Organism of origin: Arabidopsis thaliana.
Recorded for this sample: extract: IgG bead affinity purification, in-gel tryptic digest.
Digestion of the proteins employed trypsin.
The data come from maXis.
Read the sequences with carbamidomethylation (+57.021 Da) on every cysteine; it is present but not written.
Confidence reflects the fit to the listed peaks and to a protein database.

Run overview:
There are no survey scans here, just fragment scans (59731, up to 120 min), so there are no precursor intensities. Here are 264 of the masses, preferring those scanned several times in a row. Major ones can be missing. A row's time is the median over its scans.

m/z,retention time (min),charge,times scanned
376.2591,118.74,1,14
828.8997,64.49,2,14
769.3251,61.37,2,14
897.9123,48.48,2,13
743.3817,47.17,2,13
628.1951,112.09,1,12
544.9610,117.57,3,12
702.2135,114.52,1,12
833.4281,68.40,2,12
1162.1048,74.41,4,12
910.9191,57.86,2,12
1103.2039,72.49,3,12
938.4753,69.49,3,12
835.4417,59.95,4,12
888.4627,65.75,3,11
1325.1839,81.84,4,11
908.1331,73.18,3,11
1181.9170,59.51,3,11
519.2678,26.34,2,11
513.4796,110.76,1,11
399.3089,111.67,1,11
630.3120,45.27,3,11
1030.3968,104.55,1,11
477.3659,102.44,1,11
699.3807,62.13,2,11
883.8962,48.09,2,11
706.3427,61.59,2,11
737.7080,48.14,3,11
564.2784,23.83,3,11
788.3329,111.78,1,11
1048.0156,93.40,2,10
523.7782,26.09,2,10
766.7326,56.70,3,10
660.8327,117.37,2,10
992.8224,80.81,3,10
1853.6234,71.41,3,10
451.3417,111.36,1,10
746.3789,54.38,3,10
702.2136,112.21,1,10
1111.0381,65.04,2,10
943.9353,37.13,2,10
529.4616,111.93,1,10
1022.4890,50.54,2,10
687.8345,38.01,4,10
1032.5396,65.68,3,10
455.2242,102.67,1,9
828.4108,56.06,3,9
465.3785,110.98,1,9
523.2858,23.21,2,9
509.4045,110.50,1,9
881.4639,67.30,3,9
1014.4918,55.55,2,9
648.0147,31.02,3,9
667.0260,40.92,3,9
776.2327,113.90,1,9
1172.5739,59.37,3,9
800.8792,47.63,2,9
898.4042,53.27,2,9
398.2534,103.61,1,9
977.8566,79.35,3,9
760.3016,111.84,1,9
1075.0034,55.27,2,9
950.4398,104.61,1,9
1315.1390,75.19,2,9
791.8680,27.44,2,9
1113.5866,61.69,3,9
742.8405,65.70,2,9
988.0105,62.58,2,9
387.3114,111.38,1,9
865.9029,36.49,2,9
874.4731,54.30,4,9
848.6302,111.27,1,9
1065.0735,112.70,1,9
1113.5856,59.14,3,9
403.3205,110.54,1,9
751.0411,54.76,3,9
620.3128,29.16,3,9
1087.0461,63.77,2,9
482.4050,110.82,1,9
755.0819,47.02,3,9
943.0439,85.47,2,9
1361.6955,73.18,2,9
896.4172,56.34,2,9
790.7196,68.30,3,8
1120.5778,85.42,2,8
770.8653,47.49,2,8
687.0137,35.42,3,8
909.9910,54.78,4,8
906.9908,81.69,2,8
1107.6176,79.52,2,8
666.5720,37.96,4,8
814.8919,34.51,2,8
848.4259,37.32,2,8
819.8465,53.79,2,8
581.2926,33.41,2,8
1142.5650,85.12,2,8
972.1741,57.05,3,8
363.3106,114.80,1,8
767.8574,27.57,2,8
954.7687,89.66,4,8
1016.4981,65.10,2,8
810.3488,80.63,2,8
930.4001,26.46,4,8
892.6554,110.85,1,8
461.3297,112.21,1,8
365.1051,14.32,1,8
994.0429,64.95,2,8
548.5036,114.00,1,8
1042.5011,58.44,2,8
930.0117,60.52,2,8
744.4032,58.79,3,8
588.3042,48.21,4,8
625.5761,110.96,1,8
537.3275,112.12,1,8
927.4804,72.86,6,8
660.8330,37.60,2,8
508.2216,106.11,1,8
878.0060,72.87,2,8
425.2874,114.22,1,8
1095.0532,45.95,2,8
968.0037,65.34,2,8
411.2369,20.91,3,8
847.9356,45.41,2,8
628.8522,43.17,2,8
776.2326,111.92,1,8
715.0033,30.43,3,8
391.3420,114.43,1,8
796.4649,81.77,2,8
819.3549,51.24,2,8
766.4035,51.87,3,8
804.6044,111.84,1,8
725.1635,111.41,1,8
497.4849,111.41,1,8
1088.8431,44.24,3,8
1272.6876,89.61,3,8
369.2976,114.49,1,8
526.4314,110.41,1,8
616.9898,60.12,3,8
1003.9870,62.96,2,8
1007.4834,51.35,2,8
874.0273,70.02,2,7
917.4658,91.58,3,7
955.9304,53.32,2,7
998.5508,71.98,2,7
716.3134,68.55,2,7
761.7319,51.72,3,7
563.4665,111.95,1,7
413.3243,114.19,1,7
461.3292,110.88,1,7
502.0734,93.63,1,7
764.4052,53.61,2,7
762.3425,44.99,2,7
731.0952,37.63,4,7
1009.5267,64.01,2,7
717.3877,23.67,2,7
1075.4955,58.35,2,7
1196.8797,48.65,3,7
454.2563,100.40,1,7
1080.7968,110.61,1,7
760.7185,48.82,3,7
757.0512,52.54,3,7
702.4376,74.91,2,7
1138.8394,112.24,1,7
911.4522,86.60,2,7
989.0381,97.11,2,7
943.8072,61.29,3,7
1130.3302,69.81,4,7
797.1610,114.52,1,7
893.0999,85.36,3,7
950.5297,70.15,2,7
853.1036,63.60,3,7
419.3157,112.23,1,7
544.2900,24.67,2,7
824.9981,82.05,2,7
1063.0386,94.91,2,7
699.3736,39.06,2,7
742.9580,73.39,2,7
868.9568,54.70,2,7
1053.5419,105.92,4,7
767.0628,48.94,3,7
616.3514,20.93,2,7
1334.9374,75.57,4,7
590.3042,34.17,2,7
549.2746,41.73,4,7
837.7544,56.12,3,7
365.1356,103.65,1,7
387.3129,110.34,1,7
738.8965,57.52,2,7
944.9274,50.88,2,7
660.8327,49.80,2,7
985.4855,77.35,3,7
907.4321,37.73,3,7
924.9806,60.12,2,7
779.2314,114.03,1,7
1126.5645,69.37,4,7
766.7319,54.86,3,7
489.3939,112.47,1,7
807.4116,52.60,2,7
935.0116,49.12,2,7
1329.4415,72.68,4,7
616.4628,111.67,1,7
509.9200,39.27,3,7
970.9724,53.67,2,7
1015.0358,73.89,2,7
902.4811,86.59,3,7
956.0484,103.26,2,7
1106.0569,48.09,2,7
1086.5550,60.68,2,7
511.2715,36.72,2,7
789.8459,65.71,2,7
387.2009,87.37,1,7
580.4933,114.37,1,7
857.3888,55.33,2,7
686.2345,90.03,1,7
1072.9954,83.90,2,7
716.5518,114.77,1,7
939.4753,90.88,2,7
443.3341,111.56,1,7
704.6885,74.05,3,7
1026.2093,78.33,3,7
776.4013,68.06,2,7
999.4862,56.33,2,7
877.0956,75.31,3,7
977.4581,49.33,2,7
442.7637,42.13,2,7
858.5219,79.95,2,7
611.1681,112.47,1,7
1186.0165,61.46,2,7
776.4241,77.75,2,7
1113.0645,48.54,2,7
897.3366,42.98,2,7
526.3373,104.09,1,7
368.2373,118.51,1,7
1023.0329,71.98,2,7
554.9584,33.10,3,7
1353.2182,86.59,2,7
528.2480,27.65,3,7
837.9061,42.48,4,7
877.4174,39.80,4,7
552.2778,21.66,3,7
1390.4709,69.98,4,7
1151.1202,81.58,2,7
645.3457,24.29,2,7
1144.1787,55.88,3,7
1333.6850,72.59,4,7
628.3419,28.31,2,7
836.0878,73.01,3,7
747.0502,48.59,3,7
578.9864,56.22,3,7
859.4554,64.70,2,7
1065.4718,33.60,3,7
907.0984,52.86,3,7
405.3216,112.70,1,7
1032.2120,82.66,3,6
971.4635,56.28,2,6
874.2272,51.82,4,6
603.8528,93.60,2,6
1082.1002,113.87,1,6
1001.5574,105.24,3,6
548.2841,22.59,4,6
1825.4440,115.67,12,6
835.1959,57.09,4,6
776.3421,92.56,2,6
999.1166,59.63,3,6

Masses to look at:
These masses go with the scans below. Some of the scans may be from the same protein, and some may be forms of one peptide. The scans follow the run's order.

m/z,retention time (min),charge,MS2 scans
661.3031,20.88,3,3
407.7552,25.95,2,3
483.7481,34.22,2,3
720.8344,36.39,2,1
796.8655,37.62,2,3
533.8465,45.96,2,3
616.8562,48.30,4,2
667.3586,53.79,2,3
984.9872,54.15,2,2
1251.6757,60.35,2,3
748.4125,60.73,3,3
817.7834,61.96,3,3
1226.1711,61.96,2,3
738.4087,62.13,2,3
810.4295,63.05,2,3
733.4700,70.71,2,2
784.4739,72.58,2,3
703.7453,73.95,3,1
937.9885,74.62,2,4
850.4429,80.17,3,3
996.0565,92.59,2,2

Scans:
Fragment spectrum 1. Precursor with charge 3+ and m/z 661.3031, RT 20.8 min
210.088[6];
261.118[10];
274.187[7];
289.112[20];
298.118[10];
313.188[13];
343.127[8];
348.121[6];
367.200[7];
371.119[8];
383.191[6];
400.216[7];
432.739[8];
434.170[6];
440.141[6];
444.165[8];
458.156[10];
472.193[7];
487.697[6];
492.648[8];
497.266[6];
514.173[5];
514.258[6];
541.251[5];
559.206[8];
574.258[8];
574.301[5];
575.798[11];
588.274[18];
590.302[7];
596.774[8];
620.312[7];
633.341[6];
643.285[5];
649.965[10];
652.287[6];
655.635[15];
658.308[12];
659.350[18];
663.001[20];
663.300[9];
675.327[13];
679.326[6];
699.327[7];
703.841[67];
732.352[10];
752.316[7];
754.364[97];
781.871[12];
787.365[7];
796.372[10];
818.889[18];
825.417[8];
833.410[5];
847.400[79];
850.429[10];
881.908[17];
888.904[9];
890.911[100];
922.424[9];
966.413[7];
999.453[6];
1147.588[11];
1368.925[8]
Match: SNSGETGSDTTLKDGEEVR
Estimated probability: 0.90
Assignments: 261.12: a3, 274.19: y2, 289.11: b3, 458.16: b5-NH3, 514.26: y4-H2O, 559.21: b6-NH3, 574.30: y10++, 655.64: prec-NH3+++, 675.33: y12++, 703.84: y13++, 754.36: y14++, 818.89: y15++, 847.40: y16++, 881.91: y17-H2O++, 890.91: y17++, 1147.59: y10

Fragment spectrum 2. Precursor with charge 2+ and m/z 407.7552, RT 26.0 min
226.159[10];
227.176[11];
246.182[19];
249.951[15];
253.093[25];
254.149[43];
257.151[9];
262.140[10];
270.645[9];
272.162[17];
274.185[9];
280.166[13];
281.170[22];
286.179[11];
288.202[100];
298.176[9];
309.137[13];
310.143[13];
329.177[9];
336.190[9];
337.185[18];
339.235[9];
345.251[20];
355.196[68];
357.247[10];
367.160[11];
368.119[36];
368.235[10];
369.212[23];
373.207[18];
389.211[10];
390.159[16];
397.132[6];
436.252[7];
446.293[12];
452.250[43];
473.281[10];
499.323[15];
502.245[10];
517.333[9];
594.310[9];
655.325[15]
Match: PSLATVVK
Estimated probability: 0.95
Assignments: 246.18: y2, 254.15: int SLA-H2O, 272.16: int SLA, 280.17: b3-H2O, 298.18: b3, 345.25: y3, 369.21: b4, 373.21: int SLAT, 446.29: y4, 452.25: b5-H2O, 499.32: y5-H2O, 517.33: y5

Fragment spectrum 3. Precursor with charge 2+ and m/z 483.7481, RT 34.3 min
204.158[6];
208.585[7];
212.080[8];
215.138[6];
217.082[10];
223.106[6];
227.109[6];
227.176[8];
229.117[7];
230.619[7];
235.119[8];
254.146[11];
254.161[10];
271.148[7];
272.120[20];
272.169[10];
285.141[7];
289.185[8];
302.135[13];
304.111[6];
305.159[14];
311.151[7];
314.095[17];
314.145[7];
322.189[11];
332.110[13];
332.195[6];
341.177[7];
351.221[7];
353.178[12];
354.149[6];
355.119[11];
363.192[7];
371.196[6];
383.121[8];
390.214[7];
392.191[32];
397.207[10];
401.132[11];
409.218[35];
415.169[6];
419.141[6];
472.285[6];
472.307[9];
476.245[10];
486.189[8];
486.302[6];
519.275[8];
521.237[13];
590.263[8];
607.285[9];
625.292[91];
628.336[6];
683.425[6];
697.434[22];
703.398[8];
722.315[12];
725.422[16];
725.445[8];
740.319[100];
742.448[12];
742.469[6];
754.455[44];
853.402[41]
Match: LLDSESFR
Estimated probability: 0.99
Assignments: 217.08: int SE, 227.18: b2, 229.12: int LD, 304.11: int SES, 305.16: y2-NH3, 314.10: int DSE-H2O, 322.19: y2, 332.11: int DSE, 392.19: y3-NH3, 409.22: y3, 419.14: int DSES, 521.24: y4-NH3, 607.29: y5-H2O, 625.29: y5, 722.32: y6-H2O, 740.32: y6, 853.40: y7

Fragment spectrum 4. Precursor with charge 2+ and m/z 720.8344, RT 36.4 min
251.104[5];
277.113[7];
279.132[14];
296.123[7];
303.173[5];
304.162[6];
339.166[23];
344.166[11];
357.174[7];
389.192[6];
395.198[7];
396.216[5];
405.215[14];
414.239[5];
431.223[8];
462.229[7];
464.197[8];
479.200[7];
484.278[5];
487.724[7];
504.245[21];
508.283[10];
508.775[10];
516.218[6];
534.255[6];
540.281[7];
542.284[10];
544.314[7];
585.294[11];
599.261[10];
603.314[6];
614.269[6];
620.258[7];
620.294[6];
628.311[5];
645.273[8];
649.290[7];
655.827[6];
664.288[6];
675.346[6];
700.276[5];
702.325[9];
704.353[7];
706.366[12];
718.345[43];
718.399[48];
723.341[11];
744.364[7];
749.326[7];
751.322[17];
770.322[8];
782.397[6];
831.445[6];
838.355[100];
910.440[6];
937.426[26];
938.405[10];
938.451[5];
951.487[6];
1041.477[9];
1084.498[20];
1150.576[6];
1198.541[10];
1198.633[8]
Match: ELNFVSSSDAESR
Estimated probability: 0.99
Assignments: 339.17: b3-H2O, 357.17: b3, 462.23: y4, 504.25: b4, 585.29: b5-H2O, 603.31: b5, 664.29: y6, 751.32: y7, 838.36: y8, 937.43: y9, 1084.50: y10, 1198.54: y11

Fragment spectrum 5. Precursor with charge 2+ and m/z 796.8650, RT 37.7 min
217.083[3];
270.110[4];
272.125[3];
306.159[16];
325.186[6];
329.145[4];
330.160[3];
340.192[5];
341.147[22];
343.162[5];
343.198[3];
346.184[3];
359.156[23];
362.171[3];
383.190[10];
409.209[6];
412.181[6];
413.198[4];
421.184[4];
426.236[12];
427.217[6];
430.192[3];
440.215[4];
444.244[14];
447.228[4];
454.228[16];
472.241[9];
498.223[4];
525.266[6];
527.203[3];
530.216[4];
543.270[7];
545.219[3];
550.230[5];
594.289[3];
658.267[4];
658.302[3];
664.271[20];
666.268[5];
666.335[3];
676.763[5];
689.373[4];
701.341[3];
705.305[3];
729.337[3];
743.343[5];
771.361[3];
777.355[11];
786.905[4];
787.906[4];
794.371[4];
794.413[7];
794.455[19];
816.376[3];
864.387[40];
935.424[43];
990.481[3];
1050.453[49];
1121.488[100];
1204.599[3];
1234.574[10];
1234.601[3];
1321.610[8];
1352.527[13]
Match: AAESIADASINEDMR
Estimated probability: 0.99
Assignments: 217.08: int ES, 272.13: b3, 306.16: y2, 341.15: b4-H2O, 359.16: b4, 421.18: y3, 444.24: a5, 454.23: b5-H2O, 472.24: b5, 525.27: b6-H2O, 543.27: b6, 550.23: y4, 658.30: b7, 664.27: y5, 701.34: a8, 729.34: b8, 777.36: y6, 816.38: b9, 864.39: y7, 935.42: y8, 1050.45: y9, 1121.49: y10, 1234.57: y11, 1321.61: y12

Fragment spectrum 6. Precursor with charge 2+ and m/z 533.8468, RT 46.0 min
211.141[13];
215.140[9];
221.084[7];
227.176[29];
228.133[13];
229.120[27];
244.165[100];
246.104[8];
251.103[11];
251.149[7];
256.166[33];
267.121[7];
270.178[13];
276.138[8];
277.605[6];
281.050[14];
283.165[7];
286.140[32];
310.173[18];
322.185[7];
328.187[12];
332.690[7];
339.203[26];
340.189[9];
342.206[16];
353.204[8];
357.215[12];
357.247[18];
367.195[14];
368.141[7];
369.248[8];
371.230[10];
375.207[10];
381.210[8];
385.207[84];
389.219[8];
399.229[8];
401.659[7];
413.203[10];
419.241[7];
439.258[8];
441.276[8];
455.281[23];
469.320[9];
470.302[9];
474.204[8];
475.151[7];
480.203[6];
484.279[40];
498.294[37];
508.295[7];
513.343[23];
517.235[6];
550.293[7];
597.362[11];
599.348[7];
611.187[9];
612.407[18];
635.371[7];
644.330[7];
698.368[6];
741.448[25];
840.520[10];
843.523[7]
Match: ILVEVGVIPK
Estimated probability: 0.99
Assignments: 227.18: b2, 244.17: y2, 256.17: int VGV, 286.14: int EVG, 310.17: int VEV-H2O, 328.19: int VEV, 357.25: y3, 369.25: int VGVI, 371.23: y7++, 385.21: int VEVG, 455.28: b4, 513.34: y5, 612.41: y6, 741.45: y7, 840.52: y8

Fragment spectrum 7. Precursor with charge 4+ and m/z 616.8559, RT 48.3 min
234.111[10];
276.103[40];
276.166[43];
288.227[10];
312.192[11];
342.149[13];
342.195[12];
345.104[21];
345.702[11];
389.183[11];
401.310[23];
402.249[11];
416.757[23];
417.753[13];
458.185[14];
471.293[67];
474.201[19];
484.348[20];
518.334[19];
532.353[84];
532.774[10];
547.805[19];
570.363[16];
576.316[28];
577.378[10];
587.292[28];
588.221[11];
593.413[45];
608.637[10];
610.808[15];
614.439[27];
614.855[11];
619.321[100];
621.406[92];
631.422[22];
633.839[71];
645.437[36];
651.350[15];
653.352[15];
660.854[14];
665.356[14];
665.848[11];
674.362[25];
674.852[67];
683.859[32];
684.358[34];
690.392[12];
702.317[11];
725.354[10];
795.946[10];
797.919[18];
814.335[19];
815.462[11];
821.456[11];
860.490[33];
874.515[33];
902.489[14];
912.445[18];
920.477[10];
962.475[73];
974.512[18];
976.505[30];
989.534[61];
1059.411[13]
Match: IPLTIQHALNSTGIALNHVPAGVK
Estimated probability: 0.90
Assignments: 312.19: y9+++, 345.70: y7-NH3++, 402.25: b7++, 471.29: y5, 570.36: y6, 665.36: b13-NH3++, 690.39: y7-NH3, 795.95: y16++, 821.46: y8, 874.52: b8

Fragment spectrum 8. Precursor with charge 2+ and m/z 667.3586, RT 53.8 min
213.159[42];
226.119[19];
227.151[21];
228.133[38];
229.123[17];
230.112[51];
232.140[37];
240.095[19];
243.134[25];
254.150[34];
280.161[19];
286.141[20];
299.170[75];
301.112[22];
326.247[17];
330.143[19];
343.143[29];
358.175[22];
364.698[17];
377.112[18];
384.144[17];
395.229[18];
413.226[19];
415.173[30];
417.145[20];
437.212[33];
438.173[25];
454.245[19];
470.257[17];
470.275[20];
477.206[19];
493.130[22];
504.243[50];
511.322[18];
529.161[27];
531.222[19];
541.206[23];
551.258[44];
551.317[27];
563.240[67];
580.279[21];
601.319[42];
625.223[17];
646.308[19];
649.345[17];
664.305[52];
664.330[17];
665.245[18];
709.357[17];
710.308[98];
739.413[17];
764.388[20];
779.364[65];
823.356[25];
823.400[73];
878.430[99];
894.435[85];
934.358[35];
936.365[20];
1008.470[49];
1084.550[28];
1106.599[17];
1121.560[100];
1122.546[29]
Match: IVLNALFSEDGR
Estimated probability: 0.99
Assignments: 213.16: b2, 232.14: y2, 299.17: int LNA, 326.25: b3, 330.14: y3-NH3, 511.32: b5, 563.24: y5, 710.31: y6, 823.40: y7, 894.44: y8, 1008.47: y9, 1084.55: b10-H2O, 1121.56: y10

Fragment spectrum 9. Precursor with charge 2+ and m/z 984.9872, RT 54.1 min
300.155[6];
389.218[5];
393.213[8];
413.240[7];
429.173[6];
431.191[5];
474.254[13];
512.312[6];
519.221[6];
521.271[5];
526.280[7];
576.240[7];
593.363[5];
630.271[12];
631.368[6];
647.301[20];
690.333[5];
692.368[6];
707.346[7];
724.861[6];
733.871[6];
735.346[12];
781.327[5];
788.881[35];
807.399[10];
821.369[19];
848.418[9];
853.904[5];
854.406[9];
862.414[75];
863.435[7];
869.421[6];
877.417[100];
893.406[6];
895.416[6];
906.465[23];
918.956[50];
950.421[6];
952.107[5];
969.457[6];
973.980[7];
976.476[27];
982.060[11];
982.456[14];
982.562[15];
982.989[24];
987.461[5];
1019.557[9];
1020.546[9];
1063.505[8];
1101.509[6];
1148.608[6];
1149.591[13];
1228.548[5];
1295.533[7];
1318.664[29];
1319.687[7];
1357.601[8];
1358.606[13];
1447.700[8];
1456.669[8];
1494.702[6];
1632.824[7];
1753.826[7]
Match: TIPSLVEQMSFSSSPETK at M+1
Estimated probability: 0.90
Assignments: 474.25: y4, 512.31: b5, 593.36: b6-H2O, 735.35: y7, 877.42: y16++, 969.46: y9, 1228.55: y11, 1357.60: y12, 1358.61: y12 13C, 1456.67: y13, 1494.70: b14, 1753.83: y16

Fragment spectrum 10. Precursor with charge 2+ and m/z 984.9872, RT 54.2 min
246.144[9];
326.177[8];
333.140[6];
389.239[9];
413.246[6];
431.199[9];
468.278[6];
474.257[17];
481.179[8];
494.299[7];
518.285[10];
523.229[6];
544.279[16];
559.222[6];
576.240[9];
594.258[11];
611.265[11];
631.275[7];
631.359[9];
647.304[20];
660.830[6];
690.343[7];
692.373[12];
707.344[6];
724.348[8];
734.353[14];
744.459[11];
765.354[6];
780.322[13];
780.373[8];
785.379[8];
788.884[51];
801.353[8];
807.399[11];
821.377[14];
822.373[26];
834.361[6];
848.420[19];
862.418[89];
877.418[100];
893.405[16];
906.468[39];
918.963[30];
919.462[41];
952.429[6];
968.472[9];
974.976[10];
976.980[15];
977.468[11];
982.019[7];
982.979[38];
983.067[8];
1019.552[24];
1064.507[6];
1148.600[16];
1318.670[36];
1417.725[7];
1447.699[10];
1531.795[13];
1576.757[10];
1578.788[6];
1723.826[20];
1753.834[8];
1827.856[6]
Match: no reliable match

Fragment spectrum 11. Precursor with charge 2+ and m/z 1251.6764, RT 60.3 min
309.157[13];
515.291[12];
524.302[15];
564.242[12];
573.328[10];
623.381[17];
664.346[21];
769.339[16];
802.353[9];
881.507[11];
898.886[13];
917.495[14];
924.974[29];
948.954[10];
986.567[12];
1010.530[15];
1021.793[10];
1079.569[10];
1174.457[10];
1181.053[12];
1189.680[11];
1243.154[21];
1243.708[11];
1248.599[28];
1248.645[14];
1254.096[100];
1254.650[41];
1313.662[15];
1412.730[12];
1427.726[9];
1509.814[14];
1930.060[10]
Match: LTALSSPSQSLNNPINLEVTLYK
Estimated probability: 0.60
Assignments: 524.30: y4, 573.33: b6, 623.38: y5, 1189.68: y10, 1243.15: prec-NH3++, 1313.66: b13, 1930.06: y17

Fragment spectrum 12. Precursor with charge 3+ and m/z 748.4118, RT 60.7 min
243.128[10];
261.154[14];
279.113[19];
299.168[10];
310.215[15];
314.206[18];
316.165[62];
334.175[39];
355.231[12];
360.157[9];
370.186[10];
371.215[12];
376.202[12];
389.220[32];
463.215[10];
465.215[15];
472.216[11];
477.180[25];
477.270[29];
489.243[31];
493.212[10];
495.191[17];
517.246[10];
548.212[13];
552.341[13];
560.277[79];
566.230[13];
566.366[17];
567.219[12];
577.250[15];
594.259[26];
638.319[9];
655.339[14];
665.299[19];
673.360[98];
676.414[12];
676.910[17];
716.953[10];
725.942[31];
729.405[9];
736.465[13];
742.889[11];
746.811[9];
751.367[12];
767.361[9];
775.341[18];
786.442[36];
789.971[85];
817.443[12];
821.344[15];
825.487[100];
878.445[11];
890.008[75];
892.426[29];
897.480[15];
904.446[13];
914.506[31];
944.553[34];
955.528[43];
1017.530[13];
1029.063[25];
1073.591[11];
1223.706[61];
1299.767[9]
Match: VSFMEAGAVKPLVQLLANNNK
Estimated probability: 0.99
Assignments: 261.15: y2, 279.11: int FM, 310.22: int PLV, 316.17: b3-H2O, 334.18: b3, 355.23: int QLL, 465.22: b4, 472.22: y4-NH3, 489.24: y4, 495.19: int SFME, 560.28: y5, 594.26: b5, 665.30: b6, 673.36: y6, 676.41: y12++, 676.91: y12++ 13C, 725.94: y13++, 729.41: b14++, 775.34: b8-H2O, 786.44: y7, 789.97: y15++, 825.49: y16++, 890.01: y17++, 892.43: b9, 897.48: y8-NH3, 914.51: y8, 955.53: y18++, 1029.06: y19++, 1223.71: y11

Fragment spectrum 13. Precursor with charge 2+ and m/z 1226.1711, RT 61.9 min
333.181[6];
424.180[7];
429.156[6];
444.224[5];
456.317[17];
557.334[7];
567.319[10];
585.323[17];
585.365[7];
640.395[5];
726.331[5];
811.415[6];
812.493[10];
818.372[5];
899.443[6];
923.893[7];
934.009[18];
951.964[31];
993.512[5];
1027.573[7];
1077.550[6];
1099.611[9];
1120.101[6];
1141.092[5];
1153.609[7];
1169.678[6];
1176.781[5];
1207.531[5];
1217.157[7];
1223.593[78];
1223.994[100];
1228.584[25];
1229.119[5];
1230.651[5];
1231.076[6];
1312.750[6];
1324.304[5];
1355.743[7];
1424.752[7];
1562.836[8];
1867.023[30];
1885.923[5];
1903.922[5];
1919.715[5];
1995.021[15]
Match: IVSEGVPESIQTLASQGGIEPLVK
Estimated probability: 0.90
Assignments: 456.32: y4, 567.32: b6-H2O, 585.32: b6, 585.37: y5, 811.42: b8, 812.49: y8, 934.01: y18++, 993.51: b10-H2O, 1027.57: y10, 1120.10: y22++, 1217.16: prec-H2O++, 1223.59: b12-NH3, 1312.75: y13, 1424.75: b14, 1867.02: y18

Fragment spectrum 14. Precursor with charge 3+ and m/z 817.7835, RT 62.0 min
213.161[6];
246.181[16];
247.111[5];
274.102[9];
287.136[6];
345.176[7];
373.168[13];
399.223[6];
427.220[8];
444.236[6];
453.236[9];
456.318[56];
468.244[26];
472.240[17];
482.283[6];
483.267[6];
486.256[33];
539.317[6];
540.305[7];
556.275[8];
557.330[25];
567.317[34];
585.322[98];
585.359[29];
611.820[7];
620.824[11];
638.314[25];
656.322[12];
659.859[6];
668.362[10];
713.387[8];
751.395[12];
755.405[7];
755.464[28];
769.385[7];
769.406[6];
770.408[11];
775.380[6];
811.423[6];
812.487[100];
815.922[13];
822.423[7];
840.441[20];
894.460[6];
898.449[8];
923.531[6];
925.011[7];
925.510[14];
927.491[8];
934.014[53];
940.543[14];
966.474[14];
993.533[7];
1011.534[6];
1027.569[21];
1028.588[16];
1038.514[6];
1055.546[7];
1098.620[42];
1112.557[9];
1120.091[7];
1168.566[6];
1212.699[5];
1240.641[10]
The same neutral mass as scan 13, in a different charge state and at about the same time. The peaks in common include that scan's b6, b8, y4, y5, y8, y10, y18++ and y22++.
Match: IVSEGVPESIQTLASQGGIEPLVK
Estimated probability: 0.99
Assignments: 213.16: b2, 246.18: y2, 274.10: int SEG, 287.14: int ASQ, 373.17: int VSEG, 427.22: int PESI, 456.32: y4, 468.24: b5-H2O, 486.26: b5, 557.33: a6, 567.32: b6-H2O, 585.32: b6, 585.36: y5, 656.32: int PESIQT, 755.46: y7, 811.42: b8, 812.49: y8, 898.45: b9, 925.01: y18-H2O++, 925.51: y18-H2O++ 13C, 934.01: y18++, 940.54: y9, 1011.53: b10, 1027.57: y10, 1098.62: y11, 1120.09: y22++, 1240.64: b12

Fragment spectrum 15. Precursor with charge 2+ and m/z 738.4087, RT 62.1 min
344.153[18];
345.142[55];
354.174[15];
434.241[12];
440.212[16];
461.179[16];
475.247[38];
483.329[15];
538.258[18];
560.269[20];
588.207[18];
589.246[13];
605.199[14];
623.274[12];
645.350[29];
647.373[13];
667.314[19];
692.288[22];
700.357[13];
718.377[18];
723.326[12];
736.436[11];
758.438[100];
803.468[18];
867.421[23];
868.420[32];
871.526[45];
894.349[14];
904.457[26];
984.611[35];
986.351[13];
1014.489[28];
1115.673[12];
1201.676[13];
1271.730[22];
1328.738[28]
Match: FGASELLLGLNVDK
Estimated probability: 0.99
Assignments: 345.14: int GASE, 475.25: y4, 645.35: y6, 700.36: b7-H2O, 718.38: b7, 758.44: y7, 871.53: y8, 984.61: y9, 1271.73: y12, 1328.74: y13

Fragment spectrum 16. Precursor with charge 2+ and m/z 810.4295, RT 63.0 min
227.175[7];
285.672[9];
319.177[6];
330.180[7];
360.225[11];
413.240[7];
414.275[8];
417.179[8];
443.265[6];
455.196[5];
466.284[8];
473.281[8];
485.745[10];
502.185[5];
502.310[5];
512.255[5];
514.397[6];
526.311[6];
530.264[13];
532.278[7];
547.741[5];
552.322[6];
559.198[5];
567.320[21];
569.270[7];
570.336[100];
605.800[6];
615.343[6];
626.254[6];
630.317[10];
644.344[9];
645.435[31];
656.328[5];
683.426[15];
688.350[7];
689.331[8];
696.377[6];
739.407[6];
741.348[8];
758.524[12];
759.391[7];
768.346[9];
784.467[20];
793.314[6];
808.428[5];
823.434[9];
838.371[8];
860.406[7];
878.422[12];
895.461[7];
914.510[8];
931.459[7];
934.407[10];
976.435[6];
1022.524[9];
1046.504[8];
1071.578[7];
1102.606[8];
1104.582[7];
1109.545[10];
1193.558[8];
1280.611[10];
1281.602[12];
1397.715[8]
Match: LLISFLEDDDVNVK
Estimated probability: 0.90
Assignments: 227.18: b2, 360.23: y3, 688.35: y12-H2O++, 1046.50: y9, 1193.56: y10, 1280.61: y11

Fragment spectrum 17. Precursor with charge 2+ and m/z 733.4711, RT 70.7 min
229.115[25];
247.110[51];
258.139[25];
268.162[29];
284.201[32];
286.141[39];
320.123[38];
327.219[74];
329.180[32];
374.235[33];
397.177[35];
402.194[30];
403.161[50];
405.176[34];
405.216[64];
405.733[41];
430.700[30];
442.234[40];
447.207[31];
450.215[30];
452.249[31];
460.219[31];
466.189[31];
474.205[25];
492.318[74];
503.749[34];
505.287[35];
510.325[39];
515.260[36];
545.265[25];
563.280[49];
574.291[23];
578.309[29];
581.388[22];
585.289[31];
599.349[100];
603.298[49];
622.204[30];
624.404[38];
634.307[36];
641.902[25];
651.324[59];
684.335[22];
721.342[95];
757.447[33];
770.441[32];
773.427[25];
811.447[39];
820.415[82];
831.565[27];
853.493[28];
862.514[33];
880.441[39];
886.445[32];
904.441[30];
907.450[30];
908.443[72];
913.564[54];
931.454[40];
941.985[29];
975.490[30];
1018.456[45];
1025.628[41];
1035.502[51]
Match: LLTILSLLPQVQK
Estimated probability: 0.90
Assignments: 374.24: y3, 599.35: y5, 1025.63: y9

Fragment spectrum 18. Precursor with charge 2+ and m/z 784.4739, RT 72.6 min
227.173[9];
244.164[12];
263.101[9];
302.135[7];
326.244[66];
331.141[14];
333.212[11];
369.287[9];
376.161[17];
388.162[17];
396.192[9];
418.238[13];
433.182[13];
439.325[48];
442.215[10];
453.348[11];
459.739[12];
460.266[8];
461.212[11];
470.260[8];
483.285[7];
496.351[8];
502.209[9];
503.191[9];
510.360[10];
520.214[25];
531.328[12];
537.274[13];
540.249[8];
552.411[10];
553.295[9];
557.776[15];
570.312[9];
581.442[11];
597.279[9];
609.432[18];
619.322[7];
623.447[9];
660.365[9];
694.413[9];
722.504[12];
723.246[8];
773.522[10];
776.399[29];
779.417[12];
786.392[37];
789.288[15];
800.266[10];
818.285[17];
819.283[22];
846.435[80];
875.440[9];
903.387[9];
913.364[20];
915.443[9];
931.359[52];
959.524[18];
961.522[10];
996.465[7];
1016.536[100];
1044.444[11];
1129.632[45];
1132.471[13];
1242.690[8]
Match: LVLILGLADELAATR
Estimated probability: 0.99
Assignments: 227.17: int LI, 326.24: b3, 418.24: y4, 439.33: b4, 531.33: y5, 552.41: b5, 581.44: a6, 609.43: b6, 660.37: y6, 722.50: b7, 846.44: y8, 959.52: y9, 1016.54: y10, 1129.63: y11, 1242.69: y12

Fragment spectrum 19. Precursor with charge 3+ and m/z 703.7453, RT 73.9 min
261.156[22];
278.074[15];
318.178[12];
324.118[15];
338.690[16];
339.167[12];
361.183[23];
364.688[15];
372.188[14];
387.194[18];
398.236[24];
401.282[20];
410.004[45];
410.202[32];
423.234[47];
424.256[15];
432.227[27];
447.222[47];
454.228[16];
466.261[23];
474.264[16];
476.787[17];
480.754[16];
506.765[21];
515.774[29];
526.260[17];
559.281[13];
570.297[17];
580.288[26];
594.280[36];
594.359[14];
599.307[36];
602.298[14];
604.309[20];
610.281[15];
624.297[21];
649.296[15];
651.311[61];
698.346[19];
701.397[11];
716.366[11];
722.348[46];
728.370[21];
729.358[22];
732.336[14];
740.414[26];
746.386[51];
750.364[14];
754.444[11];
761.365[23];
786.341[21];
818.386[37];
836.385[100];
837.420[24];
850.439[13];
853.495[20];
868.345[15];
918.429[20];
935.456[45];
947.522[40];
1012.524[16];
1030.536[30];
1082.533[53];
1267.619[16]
Match: ILVIEEGVVPIPIIGADAYK
Estimated probability: 0.60
Assignments: 474.26: y9++, 624.30: y6, 754.44: b7, 853.50: b8, 947.52: y9
Likely interfering peptide: QNLAATFVNAFVNAGFGQDK [z=3] - 447.22: y4, 651.31: y6, 722.35: y7, 746.39: b7, 836.39: y8, 935.46: y9, 1030.54: b10, 1082.53: y10

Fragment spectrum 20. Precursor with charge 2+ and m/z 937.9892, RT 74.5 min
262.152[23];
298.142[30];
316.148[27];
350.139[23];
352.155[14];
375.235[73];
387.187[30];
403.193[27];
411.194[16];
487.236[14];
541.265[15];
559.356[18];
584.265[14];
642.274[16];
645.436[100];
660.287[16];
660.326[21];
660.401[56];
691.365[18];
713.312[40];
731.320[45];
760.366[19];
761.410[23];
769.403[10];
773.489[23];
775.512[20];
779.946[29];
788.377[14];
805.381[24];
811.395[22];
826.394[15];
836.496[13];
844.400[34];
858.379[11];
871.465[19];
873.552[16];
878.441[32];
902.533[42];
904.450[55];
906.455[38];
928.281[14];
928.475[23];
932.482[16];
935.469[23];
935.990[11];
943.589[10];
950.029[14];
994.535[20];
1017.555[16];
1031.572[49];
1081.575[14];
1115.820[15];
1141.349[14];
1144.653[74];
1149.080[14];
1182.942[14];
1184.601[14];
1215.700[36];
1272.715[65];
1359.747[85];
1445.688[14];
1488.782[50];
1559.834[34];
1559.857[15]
Match: ESVAESGALEEITALLSR
Estimated probability: 0.99
Assignments: 262.15: y2, 298.14: b3-H2O, 316.15: b3, 375.24: y3, 387.19: b4, 559.36: y5, 642.27: b7-H2O, 660.29: b7, 660.40: y6, 713.31: b8-H2O, 731.32: b8, 773.49: y7, 826.39: b9-H2O, 844.40: b9, 902.53: y8, 1031.57: y9, 1144.65: y10, 1215.70: y11, 1272.72: y12, 1359.75: y13, 1488.78: y14, 1559.83: y15

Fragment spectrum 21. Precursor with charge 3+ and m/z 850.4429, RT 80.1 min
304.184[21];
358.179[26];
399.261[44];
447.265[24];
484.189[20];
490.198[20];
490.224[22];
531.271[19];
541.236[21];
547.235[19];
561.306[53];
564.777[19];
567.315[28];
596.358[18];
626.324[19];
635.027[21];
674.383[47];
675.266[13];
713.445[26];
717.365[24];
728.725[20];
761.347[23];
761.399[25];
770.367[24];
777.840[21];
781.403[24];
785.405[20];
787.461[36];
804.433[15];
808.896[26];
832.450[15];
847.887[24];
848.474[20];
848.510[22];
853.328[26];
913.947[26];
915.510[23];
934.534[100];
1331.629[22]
Match: LLTALNECTEWGQVFILDALSR
Estimated probability: 0.90
Assignments: 399.26: b4, 674.38: y6, 787.46: y7, 934.53: y8, 1331.63: b11

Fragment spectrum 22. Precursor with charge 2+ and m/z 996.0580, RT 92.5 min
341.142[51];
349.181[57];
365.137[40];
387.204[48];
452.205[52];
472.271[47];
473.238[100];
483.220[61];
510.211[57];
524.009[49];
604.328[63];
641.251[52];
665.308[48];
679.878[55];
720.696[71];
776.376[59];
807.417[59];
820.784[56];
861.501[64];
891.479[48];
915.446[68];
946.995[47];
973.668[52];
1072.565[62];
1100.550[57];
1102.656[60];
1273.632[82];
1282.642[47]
Match: EFTLGDILQILNITATTK
Estimated probability: 0.60
Assignments: 473.24: b4-H2O, 776.38: b7, 861.50: y8, 1102.66: y10

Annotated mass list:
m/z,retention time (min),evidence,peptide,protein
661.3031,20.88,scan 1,SNSGETGSDTTLKDGEEVR,"phosphoglucomutase (alpha-D-glucose-1,6-bisphosphate-dependent) (A0A7G2DSK9)"
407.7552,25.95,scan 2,PSLATVVK,"phosphoglucomutase (alpha-D-glucose-1,6-bisphosphate-dependent) (A0A7G2DSK9)"
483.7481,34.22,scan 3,LLDSESFR,"phosphoglucomutase (alpha-D-glucose-1,6-bisphosphate-dependent) (A0A7G2DSK9)"
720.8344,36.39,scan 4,ELNFVSSSDAESR,ZW10
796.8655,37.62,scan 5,AAESIADASINEDMR,"phosphoglucomutase (alpha-D-glucose-1,6-bisphosphate-dependent) (A0A7G2DSK9)"
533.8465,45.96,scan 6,ILVEVGVIPK,"phosphoglucomutase (alpha-D-glucose-1,6-bisphosphate-dependent) (A0A7G2DSK9)"
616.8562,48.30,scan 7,IPLTIQHALNSTGIALNHVPAGVK,Endonuclease or glycosyl hydrolase (A0A654FJZ8)
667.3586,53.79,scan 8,IVLNALFSEDGR,BETAC-AD
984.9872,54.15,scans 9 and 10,TIPSLVEQMSFSSSPETK at M+1,"phosphoglucomutase (alpha-D-glucose-1,6-bisphosphate-dependent) (A0A7G2DSK9)"
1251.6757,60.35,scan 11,LTALSSPSQSLNNPINLEVTLYK (uncertain),"phosphoglucomutase (alpha-D-glucose-1,6-bisphosphate-dependent) (A0A7G2DSK9), if the peptide is right"
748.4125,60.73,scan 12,VSFMEAGAVKPLVQLLANNNK,"phosphoglucomutase (alpha-D-glucose-1,6-bisphosphate-dependent) (A0A7G2DSK9)"
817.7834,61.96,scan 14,IVSEGVPESIQTLASQGGIEPLVK,"phosphoglucomutase (alpha-D-glucose-1,6-bisphosphate-dependent) (A0A7G2DSK9)"
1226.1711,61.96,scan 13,IVSEGVPESIQTLASQGGIEPLVK,"phosphoglucomutase (alpha-D-glucose-1,6-bisphosphate-dependent) (A0A7G2DSK9)"
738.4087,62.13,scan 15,FGASELLLGLNVDK,"phosphoglucomutase (alpha-D-glucose-1,6-bisphosphate-dependent) (A0A7G2DSK9)"
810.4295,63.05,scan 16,LLISFLEDDDVNVK,"phosphoglucomutase (alpha-D-glucose-1,6-bisphosphate-dependent) (A0A7G2DSK9)"
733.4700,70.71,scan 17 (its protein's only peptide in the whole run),LLTILSLLPQVQK,Alpha/beta-Hydrolases superfamily protein (F4JKN4) (rests on one peptide)
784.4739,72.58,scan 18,LVLILGLADELAATR,"phosphoglucomutase (alpha-D-glucose-1,6-bisphosphate-dependent) (A0A7G2DSK9)"
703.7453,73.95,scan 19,ILVIEEGVVPIPIIGADAYK (uncertain),"phosphoglucomutase (alpha-D-glucose-1,6-bisphosphate-dependent) (A0A7G2DSK9), if the peptide is right"
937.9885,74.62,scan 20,ESVAESGALEEITALLSR,"phosphoglucomutase (alpha-D-glucose-1,6-bisphosphate-dependent) (A0A7G2DSK9)"
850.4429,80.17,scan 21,LLTALNECTEWGQVFILDALSR,BETAC-AD
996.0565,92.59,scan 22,EFTLGDILQILNITATTK (uncertain),"Endonuclease or glycosyl hydrolase (A0A654FJZ8), if the peptide is right"

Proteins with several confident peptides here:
- Scans 1, 2, 3, 5, 6, 9, 12, 13, 14, 15, 16, 18 and 20: 12 peptides of phosphoglucomutase (alpha-D-glucose-1,6-bisphosphate-dependent) (AT9943_LOCUS2029, A0A7G2DSK9). These scans cover residues 75-93, 182-207, 235-248, 267-276, 360-373, 430-480, 657-664, 722-739 and 749-772 of its 1433 residues. Scans 11 and 19 may belong here too.
- Scans 8 and 21: 2 peptides of Beta-adaptin-like protein C (BETAC-AD, O81742). These scans cover residues 208-229 and 775-786 of its 893 residues.